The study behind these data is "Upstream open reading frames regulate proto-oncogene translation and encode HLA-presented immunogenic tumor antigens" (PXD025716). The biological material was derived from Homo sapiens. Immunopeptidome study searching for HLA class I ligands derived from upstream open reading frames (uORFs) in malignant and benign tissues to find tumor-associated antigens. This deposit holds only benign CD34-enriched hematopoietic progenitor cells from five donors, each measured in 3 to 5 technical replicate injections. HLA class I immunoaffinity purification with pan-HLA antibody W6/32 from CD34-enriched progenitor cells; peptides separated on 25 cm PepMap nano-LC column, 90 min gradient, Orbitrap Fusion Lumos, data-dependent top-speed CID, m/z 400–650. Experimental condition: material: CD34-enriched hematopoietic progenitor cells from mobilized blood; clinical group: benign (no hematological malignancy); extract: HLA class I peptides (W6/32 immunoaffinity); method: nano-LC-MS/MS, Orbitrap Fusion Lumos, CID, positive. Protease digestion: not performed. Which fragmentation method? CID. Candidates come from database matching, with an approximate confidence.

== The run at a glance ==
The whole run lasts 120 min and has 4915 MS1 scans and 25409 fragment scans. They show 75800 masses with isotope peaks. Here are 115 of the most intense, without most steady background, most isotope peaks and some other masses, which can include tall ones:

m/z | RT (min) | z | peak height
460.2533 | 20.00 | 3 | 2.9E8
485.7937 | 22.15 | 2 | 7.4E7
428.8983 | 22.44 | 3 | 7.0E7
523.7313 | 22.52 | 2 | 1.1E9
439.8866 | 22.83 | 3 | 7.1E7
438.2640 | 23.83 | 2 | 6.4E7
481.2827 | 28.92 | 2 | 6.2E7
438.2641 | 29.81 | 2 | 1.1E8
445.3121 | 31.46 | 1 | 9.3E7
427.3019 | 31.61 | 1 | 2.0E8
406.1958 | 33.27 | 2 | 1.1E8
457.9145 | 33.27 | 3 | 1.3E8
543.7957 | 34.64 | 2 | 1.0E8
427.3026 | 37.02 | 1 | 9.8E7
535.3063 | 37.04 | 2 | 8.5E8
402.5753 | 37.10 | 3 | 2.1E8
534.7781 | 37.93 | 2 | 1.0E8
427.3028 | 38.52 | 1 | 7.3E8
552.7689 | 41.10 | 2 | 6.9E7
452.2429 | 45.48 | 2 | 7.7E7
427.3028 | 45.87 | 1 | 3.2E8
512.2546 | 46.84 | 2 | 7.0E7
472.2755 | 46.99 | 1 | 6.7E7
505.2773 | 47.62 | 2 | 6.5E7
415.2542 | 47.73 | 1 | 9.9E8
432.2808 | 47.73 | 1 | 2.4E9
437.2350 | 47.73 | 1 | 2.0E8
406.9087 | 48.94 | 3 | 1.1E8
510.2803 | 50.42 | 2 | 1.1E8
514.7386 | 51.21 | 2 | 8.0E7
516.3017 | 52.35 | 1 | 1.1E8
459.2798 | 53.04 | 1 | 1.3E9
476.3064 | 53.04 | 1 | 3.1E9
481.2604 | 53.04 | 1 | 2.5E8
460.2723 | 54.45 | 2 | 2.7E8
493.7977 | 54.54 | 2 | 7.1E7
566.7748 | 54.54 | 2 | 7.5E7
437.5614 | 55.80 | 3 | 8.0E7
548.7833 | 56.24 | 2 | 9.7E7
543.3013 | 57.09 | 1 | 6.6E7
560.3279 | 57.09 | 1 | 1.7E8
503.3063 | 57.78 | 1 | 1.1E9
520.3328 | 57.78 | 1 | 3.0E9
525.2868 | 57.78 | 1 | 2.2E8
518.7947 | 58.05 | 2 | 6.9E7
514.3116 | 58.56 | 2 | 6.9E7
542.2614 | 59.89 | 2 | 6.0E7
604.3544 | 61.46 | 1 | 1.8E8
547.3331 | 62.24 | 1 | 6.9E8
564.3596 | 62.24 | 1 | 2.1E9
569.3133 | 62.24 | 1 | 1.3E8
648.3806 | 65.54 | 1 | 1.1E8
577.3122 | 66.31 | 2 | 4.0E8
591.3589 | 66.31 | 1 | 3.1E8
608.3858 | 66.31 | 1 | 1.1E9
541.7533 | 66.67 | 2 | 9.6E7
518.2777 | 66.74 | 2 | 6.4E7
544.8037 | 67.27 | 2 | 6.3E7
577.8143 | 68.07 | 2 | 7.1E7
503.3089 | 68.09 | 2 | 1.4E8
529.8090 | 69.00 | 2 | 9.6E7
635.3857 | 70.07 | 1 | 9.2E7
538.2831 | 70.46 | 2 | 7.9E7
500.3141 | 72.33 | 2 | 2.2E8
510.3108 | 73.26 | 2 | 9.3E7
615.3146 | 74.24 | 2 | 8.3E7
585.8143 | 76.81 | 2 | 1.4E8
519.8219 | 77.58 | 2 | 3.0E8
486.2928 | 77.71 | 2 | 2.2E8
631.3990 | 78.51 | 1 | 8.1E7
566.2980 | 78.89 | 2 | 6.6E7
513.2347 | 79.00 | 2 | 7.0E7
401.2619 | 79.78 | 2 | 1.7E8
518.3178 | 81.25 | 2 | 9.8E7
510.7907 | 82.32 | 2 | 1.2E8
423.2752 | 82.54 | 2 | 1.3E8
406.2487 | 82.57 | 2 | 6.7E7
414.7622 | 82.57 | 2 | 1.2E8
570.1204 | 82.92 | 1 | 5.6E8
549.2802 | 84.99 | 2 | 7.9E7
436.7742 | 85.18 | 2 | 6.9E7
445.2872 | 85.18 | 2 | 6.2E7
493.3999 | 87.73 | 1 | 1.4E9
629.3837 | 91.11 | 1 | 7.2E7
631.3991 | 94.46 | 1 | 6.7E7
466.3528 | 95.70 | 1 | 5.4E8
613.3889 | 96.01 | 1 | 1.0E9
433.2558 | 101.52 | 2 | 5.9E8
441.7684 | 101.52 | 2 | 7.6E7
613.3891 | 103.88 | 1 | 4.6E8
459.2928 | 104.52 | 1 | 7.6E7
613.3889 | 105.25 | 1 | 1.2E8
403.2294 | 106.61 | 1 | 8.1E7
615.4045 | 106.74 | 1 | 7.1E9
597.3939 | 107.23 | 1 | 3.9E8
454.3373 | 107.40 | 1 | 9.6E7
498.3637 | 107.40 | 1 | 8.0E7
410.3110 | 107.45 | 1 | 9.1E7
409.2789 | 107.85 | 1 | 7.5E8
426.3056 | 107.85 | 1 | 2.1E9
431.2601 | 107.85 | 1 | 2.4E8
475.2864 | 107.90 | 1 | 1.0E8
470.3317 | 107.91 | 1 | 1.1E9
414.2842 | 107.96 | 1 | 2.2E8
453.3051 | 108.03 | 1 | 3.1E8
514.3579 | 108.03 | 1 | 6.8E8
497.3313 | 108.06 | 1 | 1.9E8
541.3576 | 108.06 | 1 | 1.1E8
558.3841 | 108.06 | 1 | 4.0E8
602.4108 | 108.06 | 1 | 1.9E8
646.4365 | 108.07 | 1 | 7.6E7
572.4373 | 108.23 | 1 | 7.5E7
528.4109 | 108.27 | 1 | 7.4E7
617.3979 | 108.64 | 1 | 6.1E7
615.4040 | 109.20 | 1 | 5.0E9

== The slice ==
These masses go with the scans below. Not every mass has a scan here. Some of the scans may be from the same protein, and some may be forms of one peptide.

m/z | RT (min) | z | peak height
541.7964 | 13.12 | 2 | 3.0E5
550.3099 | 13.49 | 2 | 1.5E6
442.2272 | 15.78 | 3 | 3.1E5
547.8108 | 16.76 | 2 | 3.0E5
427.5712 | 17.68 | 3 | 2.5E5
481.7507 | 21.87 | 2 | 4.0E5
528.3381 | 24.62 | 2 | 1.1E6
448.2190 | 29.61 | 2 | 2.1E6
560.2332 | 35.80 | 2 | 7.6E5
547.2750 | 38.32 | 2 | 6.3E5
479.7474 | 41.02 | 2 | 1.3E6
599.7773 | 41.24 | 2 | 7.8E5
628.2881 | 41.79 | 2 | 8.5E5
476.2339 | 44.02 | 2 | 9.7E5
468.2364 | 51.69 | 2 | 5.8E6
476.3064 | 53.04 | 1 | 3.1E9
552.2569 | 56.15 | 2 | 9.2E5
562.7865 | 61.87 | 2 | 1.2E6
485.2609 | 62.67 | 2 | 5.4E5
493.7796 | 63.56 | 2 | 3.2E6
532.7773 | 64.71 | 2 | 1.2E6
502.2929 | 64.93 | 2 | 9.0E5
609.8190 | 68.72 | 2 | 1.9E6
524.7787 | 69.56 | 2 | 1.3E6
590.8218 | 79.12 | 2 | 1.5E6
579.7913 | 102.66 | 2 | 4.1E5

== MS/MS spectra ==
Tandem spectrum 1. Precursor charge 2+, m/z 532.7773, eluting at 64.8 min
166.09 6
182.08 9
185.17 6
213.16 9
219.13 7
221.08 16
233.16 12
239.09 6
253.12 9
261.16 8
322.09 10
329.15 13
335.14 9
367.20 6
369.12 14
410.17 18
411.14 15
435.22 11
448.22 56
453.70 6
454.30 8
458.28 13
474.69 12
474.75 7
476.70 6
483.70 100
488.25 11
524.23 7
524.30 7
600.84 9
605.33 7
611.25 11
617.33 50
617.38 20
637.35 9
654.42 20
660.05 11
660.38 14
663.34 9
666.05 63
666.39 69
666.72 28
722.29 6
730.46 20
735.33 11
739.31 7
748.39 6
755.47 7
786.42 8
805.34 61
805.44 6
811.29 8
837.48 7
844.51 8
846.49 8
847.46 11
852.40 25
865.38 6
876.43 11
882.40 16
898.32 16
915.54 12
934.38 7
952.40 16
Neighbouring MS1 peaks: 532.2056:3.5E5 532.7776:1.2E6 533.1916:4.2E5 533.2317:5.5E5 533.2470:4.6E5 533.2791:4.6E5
Assignments:
* 617.33 = y5
* 448.22 = b4
* 786.42 = b7
Assignment: VYGQPQLM[+15.9949]L
ID confidence: 80%
Probable co-eluting peptide: SRFLIINAM [z=2] - y3 335.14, b5 617.38, b6 730.46, b7 844.51, b8 915.54

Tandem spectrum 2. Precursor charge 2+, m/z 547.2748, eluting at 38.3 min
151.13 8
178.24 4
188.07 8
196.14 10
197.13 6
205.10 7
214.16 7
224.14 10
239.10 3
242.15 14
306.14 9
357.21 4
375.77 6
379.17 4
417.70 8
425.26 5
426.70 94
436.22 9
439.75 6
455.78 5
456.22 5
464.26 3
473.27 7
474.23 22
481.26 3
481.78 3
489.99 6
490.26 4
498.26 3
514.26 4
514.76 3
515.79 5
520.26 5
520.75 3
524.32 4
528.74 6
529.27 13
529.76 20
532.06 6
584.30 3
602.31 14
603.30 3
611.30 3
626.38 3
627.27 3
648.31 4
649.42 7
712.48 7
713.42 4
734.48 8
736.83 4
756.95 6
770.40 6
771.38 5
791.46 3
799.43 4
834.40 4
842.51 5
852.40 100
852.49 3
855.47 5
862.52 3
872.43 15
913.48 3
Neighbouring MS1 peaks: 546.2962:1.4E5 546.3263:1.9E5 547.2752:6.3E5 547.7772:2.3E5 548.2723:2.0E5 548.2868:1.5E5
Assignments:
* 205.10 = y1
* 306.14 = y2
* 474.23 = y4
* 611.30 = y5
* 852.40 = y8
* 426.70 = y8^2+
* 242.15 = b2
* 456.22 = y4-H2O
* 834.40 = y8-H2O
* 417.70 = y8-H2O^2+
* 224.14 = b2-H2O
* 602.31 = b6-H2O
* 770.40 = b8-H2O
* 771.38 = b8-NH3
* 872.43 = b9-NH3
* 436.22 = b9-H2O^2+
* 214.16 = a2
* 379.17 = int. PGSH
Assignment: QLPGSHPATW
ID confidence: 99%

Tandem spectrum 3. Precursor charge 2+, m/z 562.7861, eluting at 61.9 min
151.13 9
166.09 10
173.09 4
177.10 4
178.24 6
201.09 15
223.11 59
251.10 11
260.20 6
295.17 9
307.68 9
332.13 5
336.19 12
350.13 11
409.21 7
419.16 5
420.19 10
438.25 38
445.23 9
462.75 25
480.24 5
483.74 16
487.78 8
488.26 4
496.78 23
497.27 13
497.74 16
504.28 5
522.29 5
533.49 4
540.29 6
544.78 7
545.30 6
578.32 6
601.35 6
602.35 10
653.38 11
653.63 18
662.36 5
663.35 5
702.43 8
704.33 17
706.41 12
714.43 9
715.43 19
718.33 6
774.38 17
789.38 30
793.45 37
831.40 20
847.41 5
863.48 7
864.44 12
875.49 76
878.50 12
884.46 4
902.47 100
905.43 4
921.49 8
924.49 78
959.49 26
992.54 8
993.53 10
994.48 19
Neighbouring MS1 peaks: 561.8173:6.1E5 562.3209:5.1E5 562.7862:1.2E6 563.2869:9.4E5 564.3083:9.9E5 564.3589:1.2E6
Assignments:
* 166.09 = y1
* 223.11 = y2
* 336.19 = y3
* 578.32 = y5
* 706.41 = y6
* 793.45 = y7
* 924.49 = y8
* 462.75 = y8^2+
* 201.09 = b2
* 332.13 = b3
* 419.16 = b4
* 789.38 = b7
* 902.47 = b8
* 959.49 = b9
* 480.24 = b9^2+
* 884.46 = b8-H2O
* 173.09 = a2
Assignment: AEMSKELLGF
ID confidence: 99%
Probable co-eluting peptide: GEYPSGINTW [z=2] - b3 350.13, y3 420.19, b7 704.33, y7 774.38

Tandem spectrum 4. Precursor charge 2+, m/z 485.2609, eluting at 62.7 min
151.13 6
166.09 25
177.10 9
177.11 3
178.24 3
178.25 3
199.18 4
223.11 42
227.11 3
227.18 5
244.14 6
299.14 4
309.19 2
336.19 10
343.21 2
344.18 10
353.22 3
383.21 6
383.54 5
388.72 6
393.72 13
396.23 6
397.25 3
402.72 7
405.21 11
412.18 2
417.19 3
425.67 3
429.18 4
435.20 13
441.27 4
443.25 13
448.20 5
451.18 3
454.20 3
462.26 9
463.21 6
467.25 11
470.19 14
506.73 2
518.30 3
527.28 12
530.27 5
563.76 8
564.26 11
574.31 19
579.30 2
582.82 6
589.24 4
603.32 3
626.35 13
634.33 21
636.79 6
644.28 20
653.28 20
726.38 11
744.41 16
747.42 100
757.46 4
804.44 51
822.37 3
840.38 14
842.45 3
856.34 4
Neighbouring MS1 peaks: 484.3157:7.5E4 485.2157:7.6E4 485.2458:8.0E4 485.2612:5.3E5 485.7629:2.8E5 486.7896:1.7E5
Assignments:
* 166.09 = y1
* 223.11 = y2
* 336.19 = y3
* 726.38 = y7
* 244.14 = b2
* 343.21 = b3
* 634.33 = b6
* 747.42 = b7
* 804.44 = b8
* 402.72 = b8^2+
* 227.11 = b2-NH3
* 383.21 = b4-NH3
* 393.72 = b8-H2O^2+
* 405.21 = int. GSFL
Assignment: SRVGSFLGF
ID confidence: 99%

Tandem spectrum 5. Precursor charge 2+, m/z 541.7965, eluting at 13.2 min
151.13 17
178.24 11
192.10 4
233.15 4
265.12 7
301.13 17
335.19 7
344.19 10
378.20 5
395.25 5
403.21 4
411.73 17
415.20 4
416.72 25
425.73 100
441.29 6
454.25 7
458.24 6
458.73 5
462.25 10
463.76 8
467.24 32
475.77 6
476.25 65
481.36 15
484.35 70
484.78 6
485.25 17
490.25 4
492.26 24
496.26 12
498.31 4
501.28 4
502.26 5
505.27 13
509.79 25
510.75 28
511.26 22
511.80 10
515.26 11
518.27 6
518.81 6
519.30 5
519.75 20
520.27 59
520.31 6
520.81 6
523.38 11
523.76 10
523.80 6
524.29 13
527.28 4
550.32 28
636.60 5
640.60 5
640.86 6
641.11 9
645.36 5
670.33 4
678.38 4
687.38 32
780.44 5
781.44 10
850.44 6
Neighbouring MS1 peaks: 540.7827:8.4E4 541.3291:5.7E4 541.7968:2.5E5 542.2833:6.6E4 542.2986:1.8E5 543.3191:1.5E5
Assignments:
* 233.15 = y2
* 670.33 = y5
* 550.32 = b5
* 687.38 = b6
* 344.19 = b6^2+
* 850.44 = b7
* 425.73 = b7^2+
* 476.25 = b8^2+
* 378.20 = y3-H2O
* 515.26 = y4-H2O
* 395.25 = b4-H2O
* 335.19 = b6-H2O^2+
* 416.72 = b7-H2O^2+
* 467.24 = b8-H2O^2+
Assignment: GRKAHHYTI
ID confidence: 99%

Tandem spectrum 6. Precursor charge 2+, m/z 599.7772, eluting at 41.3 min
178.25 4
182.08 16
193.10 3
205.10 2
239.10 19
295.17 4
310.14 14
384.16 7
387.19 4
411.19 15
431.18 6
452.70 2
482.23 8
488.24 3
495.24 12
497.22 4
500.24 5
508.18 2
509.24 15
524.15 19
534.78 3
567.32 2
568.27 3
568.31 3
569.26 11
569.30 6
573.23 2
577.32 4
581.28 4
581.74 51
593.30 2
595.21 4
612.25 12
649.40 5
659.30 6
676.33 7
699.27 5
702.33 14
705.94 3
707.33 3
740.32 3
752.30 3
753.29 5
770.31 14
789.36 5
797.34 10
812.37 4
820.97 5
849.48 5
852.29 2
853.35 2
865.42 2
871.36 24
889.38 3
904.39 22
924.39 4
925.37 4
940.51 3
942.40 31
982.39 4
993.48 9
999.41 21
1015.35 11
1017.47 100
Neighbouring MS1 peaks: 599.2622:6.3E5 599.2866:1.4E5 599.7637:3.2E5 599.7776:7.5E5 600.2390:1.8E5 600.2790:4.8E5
Assignments:
* 182.08 = y1
* 295.17 = y2
* 497.22 = y4
* 612.25 = y5
* 812.37 = y7
* 387.19 = b3
* 702.33 = b6
* 789.36 = b7
* 904.39 = b8
* 452.70 = b8^2+
* 1017.47 = b9
* 509.24 = b9^2+
* 707.33 = y6-H2O
* 569.30 = b5-H2O
* 500.24 = b9-H2O^2+
* 431.18 = int. LDSD
Assignment: KEESLDSDLY
ID confidence: 99%

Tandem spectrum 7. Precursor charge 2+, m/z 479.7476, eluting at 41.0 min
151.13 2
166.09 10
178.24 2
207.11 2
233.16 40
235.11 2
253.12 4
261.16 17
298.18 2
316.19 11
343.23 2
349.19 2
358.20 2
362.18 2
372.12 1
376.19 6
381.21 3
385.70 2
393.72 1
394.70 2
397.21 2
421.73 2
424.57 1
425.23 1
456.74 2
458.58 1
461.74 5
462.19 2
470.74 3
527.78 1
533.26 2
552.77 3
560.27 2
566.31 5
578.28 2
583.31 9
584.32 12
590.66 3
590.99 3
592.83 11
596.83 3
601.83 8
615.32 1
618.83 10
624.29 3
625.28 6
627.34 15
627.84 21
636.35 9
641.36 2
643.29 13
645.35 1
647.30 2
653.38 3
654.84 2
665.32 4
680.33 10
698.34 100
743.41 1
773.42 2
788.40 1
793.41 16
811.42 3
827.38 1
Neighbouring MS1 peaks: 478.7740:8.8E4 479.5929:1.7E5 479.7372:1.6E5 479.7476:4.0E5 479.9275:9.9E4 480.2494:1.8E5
Assignments:
* 166.09 = y1
* 381.21 = y3
* 583.31 = y5
* 698.34 = y6
* 811.42 = y7
* 261.16 = b2
* 376.19 = b3
* 578.28 = b5
* 665.32 = b6
* 793.41 = b7
* 397.21 = b7^2+
* 680.33 = y6-H2O
* 560.27 = b5-H2O
* 647.30 = b6-H2O
* 233.16 = a2
* 470.74 = precursor-H2O^2+
Assignment: FIDTTSKF
ID confidence: 99%

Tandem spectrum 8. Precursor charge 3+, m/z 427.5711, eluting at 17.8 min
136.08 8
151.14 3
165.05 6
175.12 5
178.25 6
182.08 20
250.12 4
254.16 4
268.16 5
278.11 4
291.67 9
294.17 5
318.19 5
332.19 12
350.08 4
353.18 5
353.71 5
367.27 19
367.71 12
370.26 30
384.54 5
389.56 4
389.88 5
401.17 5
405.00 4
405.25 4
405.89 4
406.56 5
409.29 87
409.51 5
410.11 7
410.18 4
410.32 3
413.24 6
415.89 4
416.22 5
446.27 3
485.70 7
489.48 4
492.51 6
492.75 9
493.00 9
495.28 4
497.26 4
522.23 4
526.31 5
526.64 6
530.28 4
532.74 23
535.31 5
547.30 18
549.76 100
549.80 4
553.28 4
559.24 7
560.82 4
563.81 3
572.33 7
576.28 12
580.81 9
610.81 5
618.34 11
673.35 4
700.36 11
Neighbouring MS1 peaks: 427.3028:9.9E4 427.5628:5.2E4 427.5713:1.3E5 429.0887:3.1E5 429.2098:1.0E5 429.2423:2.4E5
Assignments:
* 175.12 = y1
* 547.30 = y4
* 618.34 = y5
* 572.33 = y9^2+
* 294.17 = b2
* 535.31 = b4
* 268.16 = b4^2+
* 332.19 = b5^2+
* 367.71 = b6^2+
* 497.26 = b8^2+
* 530.28 = y4-NH3
* 563.81 = y9-NH3^2+
Assignment: HRLQQAQMLR
ID confidence: 75%
Next best: HRLQQAQLMR [15%]
More than one peptide fits the precursor and some of the fragments.

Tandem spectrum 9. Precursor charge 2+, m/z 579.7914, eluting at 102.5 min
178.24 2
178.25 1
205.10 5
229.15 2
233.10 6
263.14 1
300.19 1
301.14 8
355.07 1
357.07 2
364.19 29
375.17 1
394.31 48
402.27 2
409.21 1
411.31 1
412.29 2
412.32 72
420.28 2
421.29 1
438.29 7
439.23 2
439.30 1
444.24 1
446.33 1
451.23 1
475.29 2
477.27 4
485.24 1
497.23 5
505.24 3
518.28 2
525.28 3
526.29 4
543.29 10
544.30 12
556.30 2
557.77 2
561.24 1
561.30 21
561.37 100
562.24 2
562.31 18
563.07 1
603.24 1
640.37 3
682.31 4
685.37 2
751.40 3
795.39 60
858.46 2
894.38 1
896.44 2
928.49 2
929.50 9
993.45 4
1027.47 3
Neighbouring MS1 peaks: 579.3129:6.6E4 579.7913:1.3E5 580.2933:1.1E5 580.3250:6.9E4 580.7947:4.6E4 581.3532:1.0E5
Assignments:
* 263.14 = y2
* 364.19 = y3
* 477.27 = y4
* 682.31 = b5
* 795.39 = b6
* 896.44 = b7
* 1027.47 = b8
Assignment: YFEELITML
ID confidence: 99%

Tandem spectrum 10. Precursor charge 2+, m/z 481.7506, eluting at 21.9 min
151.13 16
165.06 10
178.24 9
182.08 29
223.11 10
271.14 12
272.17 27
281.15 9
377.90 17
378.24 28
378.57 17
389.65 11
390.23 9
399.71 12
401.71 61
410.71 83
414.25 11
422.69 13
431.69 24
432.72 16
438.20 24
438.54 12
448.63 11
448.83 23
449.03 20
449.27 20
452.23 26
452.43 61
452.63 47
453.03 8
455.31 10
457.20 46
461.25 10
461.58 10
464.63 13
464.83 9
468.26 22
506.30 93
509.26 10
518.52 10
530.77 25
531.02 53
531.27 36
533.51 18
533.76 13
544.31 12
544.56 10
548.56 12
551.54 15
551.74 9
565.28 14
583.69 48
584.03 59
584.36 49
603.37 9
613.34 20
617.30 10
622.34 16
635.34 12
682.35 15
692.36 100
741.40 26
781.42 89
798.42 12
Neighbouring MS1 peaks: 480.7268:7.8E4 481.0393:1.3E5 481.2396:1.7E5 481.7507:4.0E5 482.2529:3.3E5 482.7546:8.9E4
Assignments:
* 182.08 = y1
* 281.15 = y2
* 506.30 = y4
* 635.34 = y5
* 692.36 = y6
* 410.71 = y7^2+
* 271.14 = b3
* 457.20 = b5
* 682.35 = b7
* 781.42 = b8
* 401.71 = y7-H2O^2+
Assignment: AAQGEPKVY
ID confidence: 99%

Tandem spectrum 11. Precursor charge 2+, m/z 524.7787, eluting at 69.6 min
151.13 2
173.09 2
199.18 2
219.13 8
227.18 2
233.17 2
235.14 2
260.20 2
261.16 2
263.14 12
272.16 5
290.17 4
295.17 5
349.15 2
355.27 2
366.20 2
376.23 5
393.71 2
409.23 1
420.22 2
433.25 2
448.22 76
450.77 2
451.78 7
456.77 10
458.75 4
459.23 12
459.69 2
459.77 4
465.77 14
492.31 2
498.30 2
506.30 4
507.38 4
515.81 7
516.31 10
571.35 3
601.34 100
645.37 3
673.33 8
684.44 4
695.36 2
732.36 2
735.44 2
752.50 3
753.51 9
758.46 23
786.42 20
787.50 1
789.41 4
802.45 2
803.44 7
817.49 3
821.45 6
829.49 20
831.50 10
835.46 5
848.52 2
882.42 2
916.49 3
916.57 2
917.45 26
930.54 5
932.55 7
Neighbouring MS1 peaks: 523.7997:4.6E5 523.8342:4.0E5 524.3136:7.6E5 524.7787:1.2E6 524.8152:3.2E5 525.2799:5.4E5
Assignments:
* 376.23 = y3
* 601.34 = y5
* 263.14 = b2
* 448.22 = b4
* 673.33 = b6
* 786.42 = b7
* 917.45 = b8
* 235.14 = a2
* 420.22 = a4
* 349.15 = int. YGQ
Assignment: VYGQPQLML
ID confidence: 99%
Probable co-eluting peptide: LLDRFLATV [z=2] - y2 219.13, b2 227.18, y3 290.17, b4 498.30, b5 645.37, b6 758.46, y7 821.45, b7 829.49, b8 930.54

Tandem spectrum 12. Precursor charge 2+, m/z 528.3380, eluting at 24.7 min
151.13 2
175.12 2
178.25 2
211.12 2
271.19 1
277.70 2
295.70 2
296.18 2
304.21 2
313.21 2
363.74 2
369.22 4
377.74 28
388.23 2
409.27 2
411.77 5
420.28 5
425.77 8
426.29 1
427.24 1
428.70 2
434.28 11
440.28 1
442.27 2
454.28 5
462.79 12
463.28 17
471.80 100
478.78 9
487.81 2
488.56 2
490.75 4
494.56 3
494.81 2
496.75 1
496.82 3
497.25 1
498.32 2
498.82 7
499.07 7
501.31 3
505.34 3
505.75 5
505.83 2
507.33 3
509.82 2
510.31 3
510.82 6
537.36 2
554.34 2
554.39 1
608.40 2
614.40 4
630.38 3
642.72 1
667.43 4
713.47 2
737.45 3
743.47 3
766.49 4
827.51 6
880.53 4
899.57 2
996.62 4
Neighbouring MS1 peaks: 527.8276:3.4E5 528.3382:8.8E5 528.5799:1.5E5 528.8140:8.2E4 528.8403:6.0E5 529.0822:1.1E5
Assignments:
* 630.38 = y6
* 743.47 = y7
* 899.57 = y8
* 426.29 = b3
* 554.39 = b4
* 277.70 = b4^2+
* 377.74 = b6^2+
* 434.28 = b7^2+
* 462.79 = b8^2+
* 296.18 = b2-NH3
* 409.27 = b3-NH3
* 537.36 = b4-NH3
* 608.40 = b5-NH3
* 304.21 = b5-H2O^2+
* 737.45 = b6-NH3
* 369.22 = b6-NH3^2+
* 425.77 = b7-NH3^2+
* 454.28 = b8-NH3^2+
* 442.27 = int. LKAE
Assignment: RRLKAELGI
ID confidence: 99%

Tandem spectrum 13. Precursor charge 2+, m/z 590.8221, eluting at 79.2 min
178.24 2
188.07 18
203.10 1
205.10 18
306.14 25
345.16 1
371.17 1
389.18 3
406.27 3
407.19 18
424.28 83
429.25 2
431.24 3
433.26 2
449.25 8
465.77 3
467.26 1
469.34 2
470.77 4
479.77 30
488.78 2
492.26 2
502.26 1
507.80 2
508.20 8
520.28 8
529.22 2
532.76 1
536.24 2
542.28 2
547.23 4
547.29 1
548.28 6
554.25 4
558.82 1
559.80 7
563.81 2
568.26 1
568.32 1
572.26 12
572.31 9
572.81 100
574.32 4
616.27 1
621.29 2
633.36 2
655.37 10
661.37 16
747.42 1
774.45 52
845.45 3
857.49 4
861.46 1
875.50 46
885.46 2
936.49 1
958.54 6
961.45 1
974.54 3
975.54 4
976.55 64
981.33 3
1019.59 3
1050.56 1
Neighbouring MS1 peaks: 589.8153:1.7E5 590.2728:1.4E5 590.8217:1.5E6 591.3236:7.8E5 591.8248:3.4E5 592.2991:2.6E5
Assignments:
* 205.10 = y1
* 306.14 = y2
* 407.19 = y3
* 520.28 = y4
* 633.36 = y5
* 433.26 = b3
* 548.28 = b4
* 661.37 = b5
* 774.45 = b6
* 875.50 = b7
* 976.55 = b8
* 488.78 = b8^2+
* 389.18 = y3-H2O
* 502.26 = y4-H2O
* 857.49 = b7-H2O
* 429.25 = b7-H2O^2+
* 958.54 = b8-H2O
* 479.77 = b8-H2O^2+
* 203.10 = int. TT
Assignment: RYLDLLTTW
ID confidence: 99%

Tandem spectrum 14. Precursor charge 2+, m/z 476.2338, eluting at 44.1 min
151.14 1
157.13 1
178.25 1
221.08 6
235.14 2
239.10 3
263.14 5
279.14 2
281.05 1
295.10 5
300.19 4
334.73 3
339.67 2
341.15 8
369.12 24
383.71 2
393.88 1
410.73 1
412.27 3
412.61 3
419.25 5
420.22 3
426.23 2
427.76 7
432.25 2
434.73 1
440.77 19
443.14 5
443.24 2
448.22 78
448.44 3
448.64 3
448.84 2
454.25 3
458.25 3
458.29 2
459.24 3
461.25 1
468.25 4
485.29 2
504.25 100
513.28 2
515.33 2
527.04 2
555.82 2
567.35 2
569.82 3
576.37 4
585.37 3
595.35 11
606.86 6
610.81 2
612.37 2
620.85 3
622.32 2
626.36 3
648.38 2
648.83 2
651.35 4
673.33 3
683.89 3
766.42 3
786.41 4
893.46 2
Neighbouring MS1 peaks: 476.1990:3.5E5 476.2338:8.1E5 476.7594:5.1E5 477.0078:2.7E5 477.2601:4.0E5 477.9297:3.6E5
Against scan 11, this peptide measures about 97.09 Da lighter. Recurring here: that scan's b2, b4, b6 and b7. Shifted by that mass: that scan's y3 to 279.14 (y2 here), y5 to 504.25 (y4 here).
Assignments:
* 279.14 = y2
* 504.25 = y4
* 263.14 = b2
* 448.22 = b4
* 673.33 = b6
* 786.41 = b7
* 235.14 = a2
* 420.22 = a4
Assignment: VYGQPQLM[+15.9949]
ID confidence: 98%

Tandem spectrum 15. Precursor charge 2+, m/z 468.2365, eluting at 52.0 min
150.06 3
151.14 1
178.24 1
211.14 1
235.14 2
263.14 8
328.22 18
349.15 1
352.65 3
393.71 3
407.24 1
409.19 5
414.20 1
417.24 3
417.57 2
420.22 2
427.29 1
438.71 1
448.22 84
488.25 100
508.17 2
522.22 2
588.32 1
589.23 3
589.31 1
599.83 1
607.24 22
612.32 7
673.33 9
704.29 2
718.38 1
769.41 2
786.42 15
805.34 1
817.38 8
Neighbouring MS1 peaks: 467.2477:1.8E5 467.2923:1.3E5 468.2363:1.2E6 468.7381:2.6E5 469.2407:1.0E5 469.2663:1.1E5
Against scan 14, the neutral mass is about 15.99 Da lighter. The peaks in common include scan 14's b2, b4, b6 and b7. Moved by the same mass: that scan's y4 to 488.25.
Assignments:
* 150.06 = y1
* 488.25 = y4
* 263.14 = b2
* 448.22 = b4
* 673.33 = b6
* 786.42 = b7
* 235.14 = a2
* 420.22 = a4
* 349.15 = int. YGQ
Assignment: VYGQPQLM
ID confidence: 99%
Probable co-eluting peptide: SM[+15.9949]SADVPLV [z=2] - y3 328.22, y4 427.29, b5 508.17, b6 607.24, b7 704.29, b8 817.38

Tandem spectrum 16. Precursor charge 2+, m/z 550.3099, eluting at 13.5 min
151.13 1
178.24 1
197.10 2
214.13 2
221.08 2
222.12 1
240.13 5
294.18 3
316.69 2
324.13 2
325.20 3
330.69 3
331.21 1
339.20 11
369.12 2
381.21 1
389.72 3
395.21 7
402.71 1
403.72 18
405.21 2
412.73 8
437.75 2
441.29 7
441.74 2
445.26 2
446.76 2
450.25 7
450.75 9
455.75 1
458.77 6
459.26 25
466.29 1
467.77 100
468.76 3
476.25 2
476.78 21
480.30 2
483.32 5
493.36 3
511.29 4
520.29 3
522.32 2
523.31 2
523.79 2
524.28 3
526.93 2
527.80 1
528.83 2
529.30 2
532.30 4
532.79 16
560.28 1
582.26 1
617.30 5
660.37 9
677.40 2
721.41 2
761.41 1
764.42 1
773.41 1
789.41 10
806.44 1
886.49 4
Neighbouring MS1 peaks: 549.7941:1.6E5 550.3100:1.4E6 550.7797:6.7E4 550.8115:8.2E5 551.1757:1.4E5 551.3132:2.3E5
Assignments:
* 294.18 = y2
* 560.28 = y4
* 617.30 = y5
* 773.41 = y6
* 886.49 = y7
* 214.13 = b2
* 483.32 = b4
* 677.40 = b6
* 339.20 = b6^2+
* 806.44 = b7
* 403.72 = b7^2+
* 467.77 = b8^2+
* 405.21 = y3-H2O
* 197.10 = b2-NH3
* 466.29 = b4-NH3
* 523.31 = b5-NH3
* 660.37 = b6-NH3
* 330.69 = b6-NH3^2+
* 789.41 = b7-NH3
* 395.21 = b7-NH3^2+
* 458.77 = b8-H2O^2+
* 459.26 = b8-NH3^2+
* 324.13 = int. GHE
Assignment: GRLRGHEKF
ID confidence: 99%

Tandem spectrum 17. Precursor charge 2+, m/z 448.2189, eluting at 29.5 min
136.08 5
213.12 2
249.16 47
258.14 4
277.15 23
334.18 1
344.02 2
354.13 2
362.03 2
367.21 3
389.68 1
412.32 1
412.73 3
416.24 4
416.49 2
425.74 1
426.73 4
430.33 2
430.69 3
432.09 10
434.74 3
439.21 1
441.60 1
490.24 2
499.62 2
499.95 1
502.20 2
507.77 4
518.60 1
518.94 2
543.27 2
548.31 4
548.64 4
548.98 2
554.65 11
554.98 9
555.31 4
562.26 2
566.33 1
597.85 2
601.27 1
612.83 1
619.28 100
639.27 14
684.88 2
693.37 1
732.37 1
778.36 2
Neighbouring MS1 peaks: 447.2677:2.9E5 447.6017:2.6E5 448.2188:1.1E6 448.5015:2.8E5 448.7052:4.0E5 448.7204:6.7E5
Assignments:
* 562.26 = y5
* 619.28 = y6
* 732.37 = y7
* 277.15 = b2
* 334.18 = b3
* 778.36 = b7
* 389.68 = b7^2+
* 601.27 = y6-H2O
* 249.16 = a2
* 439.21 = precursor-H2O^2+
* 136.08 = immonium Y
Assignment: YIGGSHYV
ID confidence: 98%

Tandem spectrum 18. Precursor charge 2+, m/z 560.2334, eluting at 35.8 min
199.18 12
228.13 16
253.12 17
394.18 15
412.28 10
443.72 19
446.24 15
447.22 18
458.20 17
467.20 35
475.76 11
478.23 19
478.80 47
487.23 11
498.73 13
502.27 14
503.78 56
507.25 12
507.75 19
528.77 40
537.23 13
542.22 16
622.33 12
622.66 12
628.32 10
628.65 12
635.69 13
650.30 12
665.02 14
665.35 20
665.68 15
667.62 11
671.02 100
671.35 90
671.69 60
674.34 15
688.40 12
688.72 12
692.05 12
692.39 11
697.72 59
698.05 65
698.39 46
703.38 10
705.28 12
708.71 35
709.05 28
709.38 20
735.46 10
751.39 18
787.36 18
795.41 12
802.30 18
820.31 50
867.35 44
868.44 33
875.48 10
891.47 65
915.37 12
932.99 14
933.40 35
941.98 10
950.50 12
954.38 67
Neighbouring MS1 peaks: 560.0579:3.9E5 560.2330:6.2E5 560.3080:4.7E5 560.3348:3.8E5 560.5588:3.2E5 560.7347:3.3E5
Assignments:
* 253.12 = y2
* 705.28 = y6
* 820.31 = y7
* 933.40 = y8
* 467.20 = y8^2+
* 867.35 = b8
* 954.38 = b9
* 802.30 = y7-H2O
* 458.20 = y8-H2O^2+
Assignment: GEIDAHEDSF
ID confidence: 99%

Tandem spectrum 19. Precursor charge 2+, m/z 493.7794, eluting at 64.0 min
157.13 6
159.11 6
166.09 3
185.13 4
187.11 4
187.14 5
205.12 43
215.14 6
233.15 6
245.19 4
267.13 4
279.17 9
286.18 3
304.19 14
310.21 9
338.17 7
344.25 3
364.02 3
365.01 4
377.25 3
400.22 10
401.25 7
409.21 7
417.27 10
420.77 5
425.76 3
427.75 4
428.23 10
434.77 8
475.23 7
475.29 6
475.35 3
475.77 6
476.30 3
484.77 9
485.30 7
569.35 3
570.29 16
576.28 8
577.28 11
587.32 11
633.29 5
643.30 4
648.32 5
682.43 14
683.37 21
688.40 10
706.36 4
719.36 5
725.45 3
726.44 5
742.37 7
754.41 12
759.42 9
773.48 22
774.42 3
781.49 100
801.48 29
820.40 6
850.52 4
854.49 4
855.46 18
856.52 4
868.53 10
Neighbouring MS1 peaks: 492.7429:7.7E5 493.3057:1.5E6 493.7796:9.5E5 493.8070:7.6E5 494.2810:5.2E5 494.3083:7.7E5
Assignments:
* 233.15 = y2
* 304.19 = y3
* 417.27 = y4
* 570.29 = b5
* 683.37 = b6
* 754.41 = b7
* 855.46 = b8
* 215.14 = y2-H2O
* 286.18 = y3-H2O
* 726.44 = y7-H2O
* 854.49 = y8-H2O
* 484.77 = precursor-H2O^2+
Assignment: NQVEVIATL
ID confidence: 99%
Probable co-eluting peptide: ALLDRIVSV [z=2] - b2 185.13, y2 205.12, b5 569.35, b6 682.43, y6 688.40, b7 781.49, y7 801.48, b8 868.53

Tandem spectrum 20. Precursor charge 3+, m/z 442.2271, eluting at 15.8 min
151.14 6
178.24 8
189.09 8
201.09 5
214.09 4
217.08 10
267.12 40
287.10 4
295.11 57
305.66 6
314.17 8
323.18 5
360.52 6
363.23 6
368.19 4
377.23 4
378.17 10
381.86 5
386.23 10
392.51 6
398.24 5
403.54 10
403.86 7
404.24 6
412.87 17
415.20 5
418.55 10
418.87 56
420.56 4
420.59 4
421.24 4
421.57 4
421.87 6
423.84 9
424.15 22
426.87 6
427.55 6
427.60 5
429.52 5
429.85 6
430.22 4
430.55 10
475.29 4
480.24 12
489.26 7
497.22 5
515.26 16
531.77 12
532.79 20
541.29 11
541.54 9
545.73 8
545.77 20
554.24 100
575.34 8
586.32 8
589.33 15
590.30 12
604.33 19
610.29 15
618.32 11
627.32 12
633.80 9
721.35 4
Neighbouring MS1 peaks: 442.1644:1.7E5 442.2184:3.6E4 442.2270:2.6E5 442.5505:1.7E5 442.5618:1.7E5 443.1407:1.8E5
Assignments:
* 475.29 = y4
* 604.33 = y5
* 368.19 = y6^2+
* 489.26 = b4
* 590.30 = b5
* 721.35 = b6
* 618.32 = b10^2+
* 586.32 = y5-H2O
Assignment: GRFQTMEEKKA
ID confidence: 90%

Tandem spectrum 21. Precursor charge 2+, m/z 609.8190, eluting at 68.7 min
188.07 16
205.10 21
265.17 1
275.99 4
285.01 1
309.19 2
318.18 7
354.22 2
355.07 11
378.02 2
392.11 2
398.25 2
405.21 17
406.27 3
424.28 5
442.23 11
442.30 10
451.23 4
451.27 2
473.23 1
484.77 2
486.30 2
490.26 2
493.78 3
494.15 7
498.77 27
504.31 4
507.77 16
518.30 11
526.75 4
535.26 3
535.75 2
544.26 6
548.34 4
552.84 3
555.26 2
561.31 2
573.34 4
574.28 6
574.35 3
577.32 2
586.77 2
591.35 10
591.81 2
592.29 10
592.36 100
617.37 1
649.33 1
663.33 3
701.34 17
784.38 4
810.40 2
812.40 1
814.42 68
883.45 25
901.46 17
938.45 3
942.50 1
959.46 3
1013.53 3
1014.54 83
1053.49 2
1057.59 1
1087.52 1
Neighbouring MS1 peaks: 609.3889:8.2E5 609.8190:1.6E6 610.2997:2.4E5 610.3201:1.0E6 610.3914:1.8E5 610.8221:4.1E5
Assignments:
* 205.10 = y1
* 318.18 = y2
* 405.21 = y3
* 518.30 = y4
* 617.37 = y5
* 473.23 = b4
* 701.34 = b6
* 814.42 = b7
* 901.46 = b8
* 451.23 = b8^2+
* 1014.54 = b9
* 507.77 = b9^2+
* 883.45 = b8-H2O
* 442.23 = b8-H2O^2+
* 498.77 = b9-H2O^2+
Assignment: ARMNEVISLW
ID confidence: 99%

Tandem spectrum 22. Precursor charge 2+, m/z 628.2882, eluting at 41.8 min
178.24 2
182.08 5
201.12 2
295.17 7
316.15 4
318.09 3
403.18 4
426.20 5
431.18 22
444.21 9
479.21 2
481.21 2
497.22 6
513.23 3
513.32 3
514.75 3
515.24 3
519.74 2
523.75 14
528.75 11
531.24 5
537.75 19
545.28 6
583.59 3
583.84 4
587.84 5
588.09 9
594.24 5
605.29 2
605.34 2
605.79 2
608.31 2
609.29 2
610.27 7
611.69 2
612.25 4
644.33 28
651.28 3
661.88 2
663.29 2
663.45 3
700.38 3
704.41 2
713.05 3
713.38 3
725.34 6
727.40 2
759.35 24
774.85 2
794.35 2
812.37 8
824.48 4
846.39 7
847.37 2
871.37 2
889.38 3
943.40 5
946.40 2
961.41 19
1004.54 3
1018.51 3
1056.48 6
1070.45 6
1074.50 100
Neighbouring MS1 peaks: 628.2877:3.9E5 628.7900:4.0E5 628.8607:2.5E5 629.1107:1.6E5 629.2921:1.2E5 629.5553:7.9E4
Against scan 6, the neutral mass is about 57.02 Da heavier. The peaks in common include scan 6's y1, y2, y4, y5 and y7. Shifted by that mass, divided by the ion's charge: that scan's b3 to 444.21 (b4 here), b6 to 759.35 (b7 here), b7 to 846.39 (b8 here), b8 to 961.41 (b9 here), b8^2+ to 481.21 (b9^2+ here).
Assignments:
* 182.08 = y1
* 295.17 = y2
* 497.22 = y4
* 612.25 = y5
* 725.34 = y6
* 812.37 = y7
* 1070.45 = y9
* 444.21 = b4
* 531.24 = b5
* 644.33 = b6
* 759.35 = b7
* 846.39 = b8
* 961.41 = b9
* 481.21 = b9^2+
* 1074.50 = b10
* 537.75 = b10^2+
* 479.21 = y4-H2O
* 594.24 = y5-H2O
* 794.35 = y7-H2O
* 426.20 = b4-H2O
* 513.23 = b5-H2O
* 943.40 = b9-H2O
* 1056.48 = b10-H2O
* 528.75 = b10-H2O^2+
* 201.12 = int. SL
* 316.15 = int. SLD
* 318.09 = int. DSD
* 403.18 = int. SLDS
* 431.18 = int. LDSD
Assignment: GKEESLDSDLY
ID confidence: 99%

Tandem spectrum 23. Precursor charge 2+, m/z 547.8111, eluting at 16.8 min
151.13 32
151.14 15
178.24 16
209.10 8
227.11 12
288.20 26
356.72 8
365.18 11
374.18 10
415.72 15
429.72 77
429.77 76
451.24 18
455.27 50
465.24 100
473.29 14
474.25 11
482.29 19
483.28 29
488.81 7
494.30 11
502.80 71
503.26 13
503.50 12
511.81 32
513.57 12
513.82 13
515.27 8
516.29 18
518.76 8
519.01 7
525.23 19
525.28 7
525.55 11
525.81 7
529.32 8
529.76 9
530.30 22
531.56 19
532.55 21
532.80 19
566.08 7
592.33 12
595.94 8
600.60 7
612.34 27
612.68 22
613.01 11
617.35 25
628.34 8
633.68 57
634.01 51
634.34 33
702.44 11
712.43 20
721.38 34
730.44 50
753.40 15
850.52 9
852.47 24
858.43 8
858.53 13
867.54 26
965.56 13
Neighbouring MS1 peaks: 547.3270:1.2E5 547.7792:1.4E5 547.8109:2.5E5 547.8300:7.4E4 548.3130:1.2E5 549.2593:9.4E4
Assignments:
* 365.18 = y3
* 617.35 = b5
* 730.44 = b6
* 858.53 = b7
* 429.77 = b7^2+
* 473.29 = b8^2+
* 712.43 = b6-H2O
* 356.72 = b6-H2O^2+
* 702.44 = a6
Assignment: GRFQKIKSM
ID confidence: 95%

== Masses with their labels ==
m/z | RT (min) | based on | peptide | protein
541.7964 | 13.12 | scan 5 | GRKAHHYTI | SYK
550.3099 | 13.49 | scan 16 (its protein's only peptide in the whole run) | GRLRGHEKF | ITGA6 (rests on one peptide)
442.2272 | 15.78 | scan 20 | GRFQTMEEKKA | RPL3
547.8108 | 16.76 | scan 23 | GRFQKIKSM | SPTAN1
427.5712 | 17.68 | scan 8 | HRLQQAQMLR (uncertain) | EP300, if the peptide is right
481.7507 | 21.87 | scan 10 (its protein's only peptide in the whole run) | AAQGEPKVY | SLC25A19 (rests on one peptide)
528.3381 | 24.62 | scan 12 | RRLKAELGI | IDI1
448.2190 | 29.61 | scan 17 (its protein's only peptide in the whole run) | YIGGSHYV | NFYB (rests on one peptide)
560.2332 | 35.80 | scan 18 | GEIDAHEDSF | SPTAN1
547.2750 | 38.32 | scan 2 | QLPGSHPATW | SYK
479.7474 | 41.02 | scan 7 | FIDTTSKF | RPL3 (or a close relative)
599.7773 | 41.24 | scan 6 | KEESLDSDLY | PPBP
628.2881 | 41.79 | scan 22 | GKEESLDSDLY | PPBP
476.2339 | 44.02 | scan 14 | VYGQPQLM[+15.9949] | CLTC
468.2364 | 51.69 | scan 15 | VYGQPQLM | CLTC
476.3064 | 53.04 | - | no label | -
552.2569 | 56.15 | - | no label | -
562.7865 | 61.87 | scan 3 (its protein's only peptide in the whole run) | AEMSKELLGF | MCEMP1 (rests on one peptide)
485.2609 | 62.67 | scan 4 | SRVGSFLGF | RIC1
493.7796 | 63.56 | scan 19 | NQVEVIATL | PPBP
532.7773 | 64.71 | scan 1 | VYGQPQLM[+15.9949]L (uncertain) | CLTC, if the peptide is right
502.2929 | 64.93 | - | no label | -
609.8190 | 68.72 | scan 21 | ARMNEVISLW | SPTAN1
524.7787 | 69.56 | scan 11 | VYGQPQLML | CLTC
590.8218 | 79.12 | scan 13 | RYLDLLTTW | TOR3A
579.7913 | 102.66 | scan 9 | YFEELITML | CLTC

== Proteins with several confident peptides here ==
- Scans 2 and 5: 2 peptides of Tyrosine-protein kinase SYK (SYK, P43405). These scans cover residues 58-66 and 275-284 of its 635 residues.
- Scans 6, 19 and 22: 3 peptides of Platelet basic protein (PPBP, P02775). These scans cover residues 48-58 and 90-98 of its 128 residues.
- Scans 7 and 20: 2 peptides of Large ribosomal subunit protein uL3 (RPL3, P39023). These scans cover residues 367-374 and 377-387 of its 403 residues. 1 of the peptides could also come from a close relative.
- Scans 9, 11, 14 and 15: 3 peptides of Clathrin heavy chain 1 (CLTC, Q00610). These scans cover residues 1295-1303 and 1633-1641 of its 1675 residues. Scan 1 may belong here too.
- Scans 18, 21 and 23: 3 peptides of Spectrin alpha chain, non-erythrocytic 1 (SPTAN1, Q13813). These scans cover residues 408-417, 651-660 and 1744-1752 of its 2472 residues.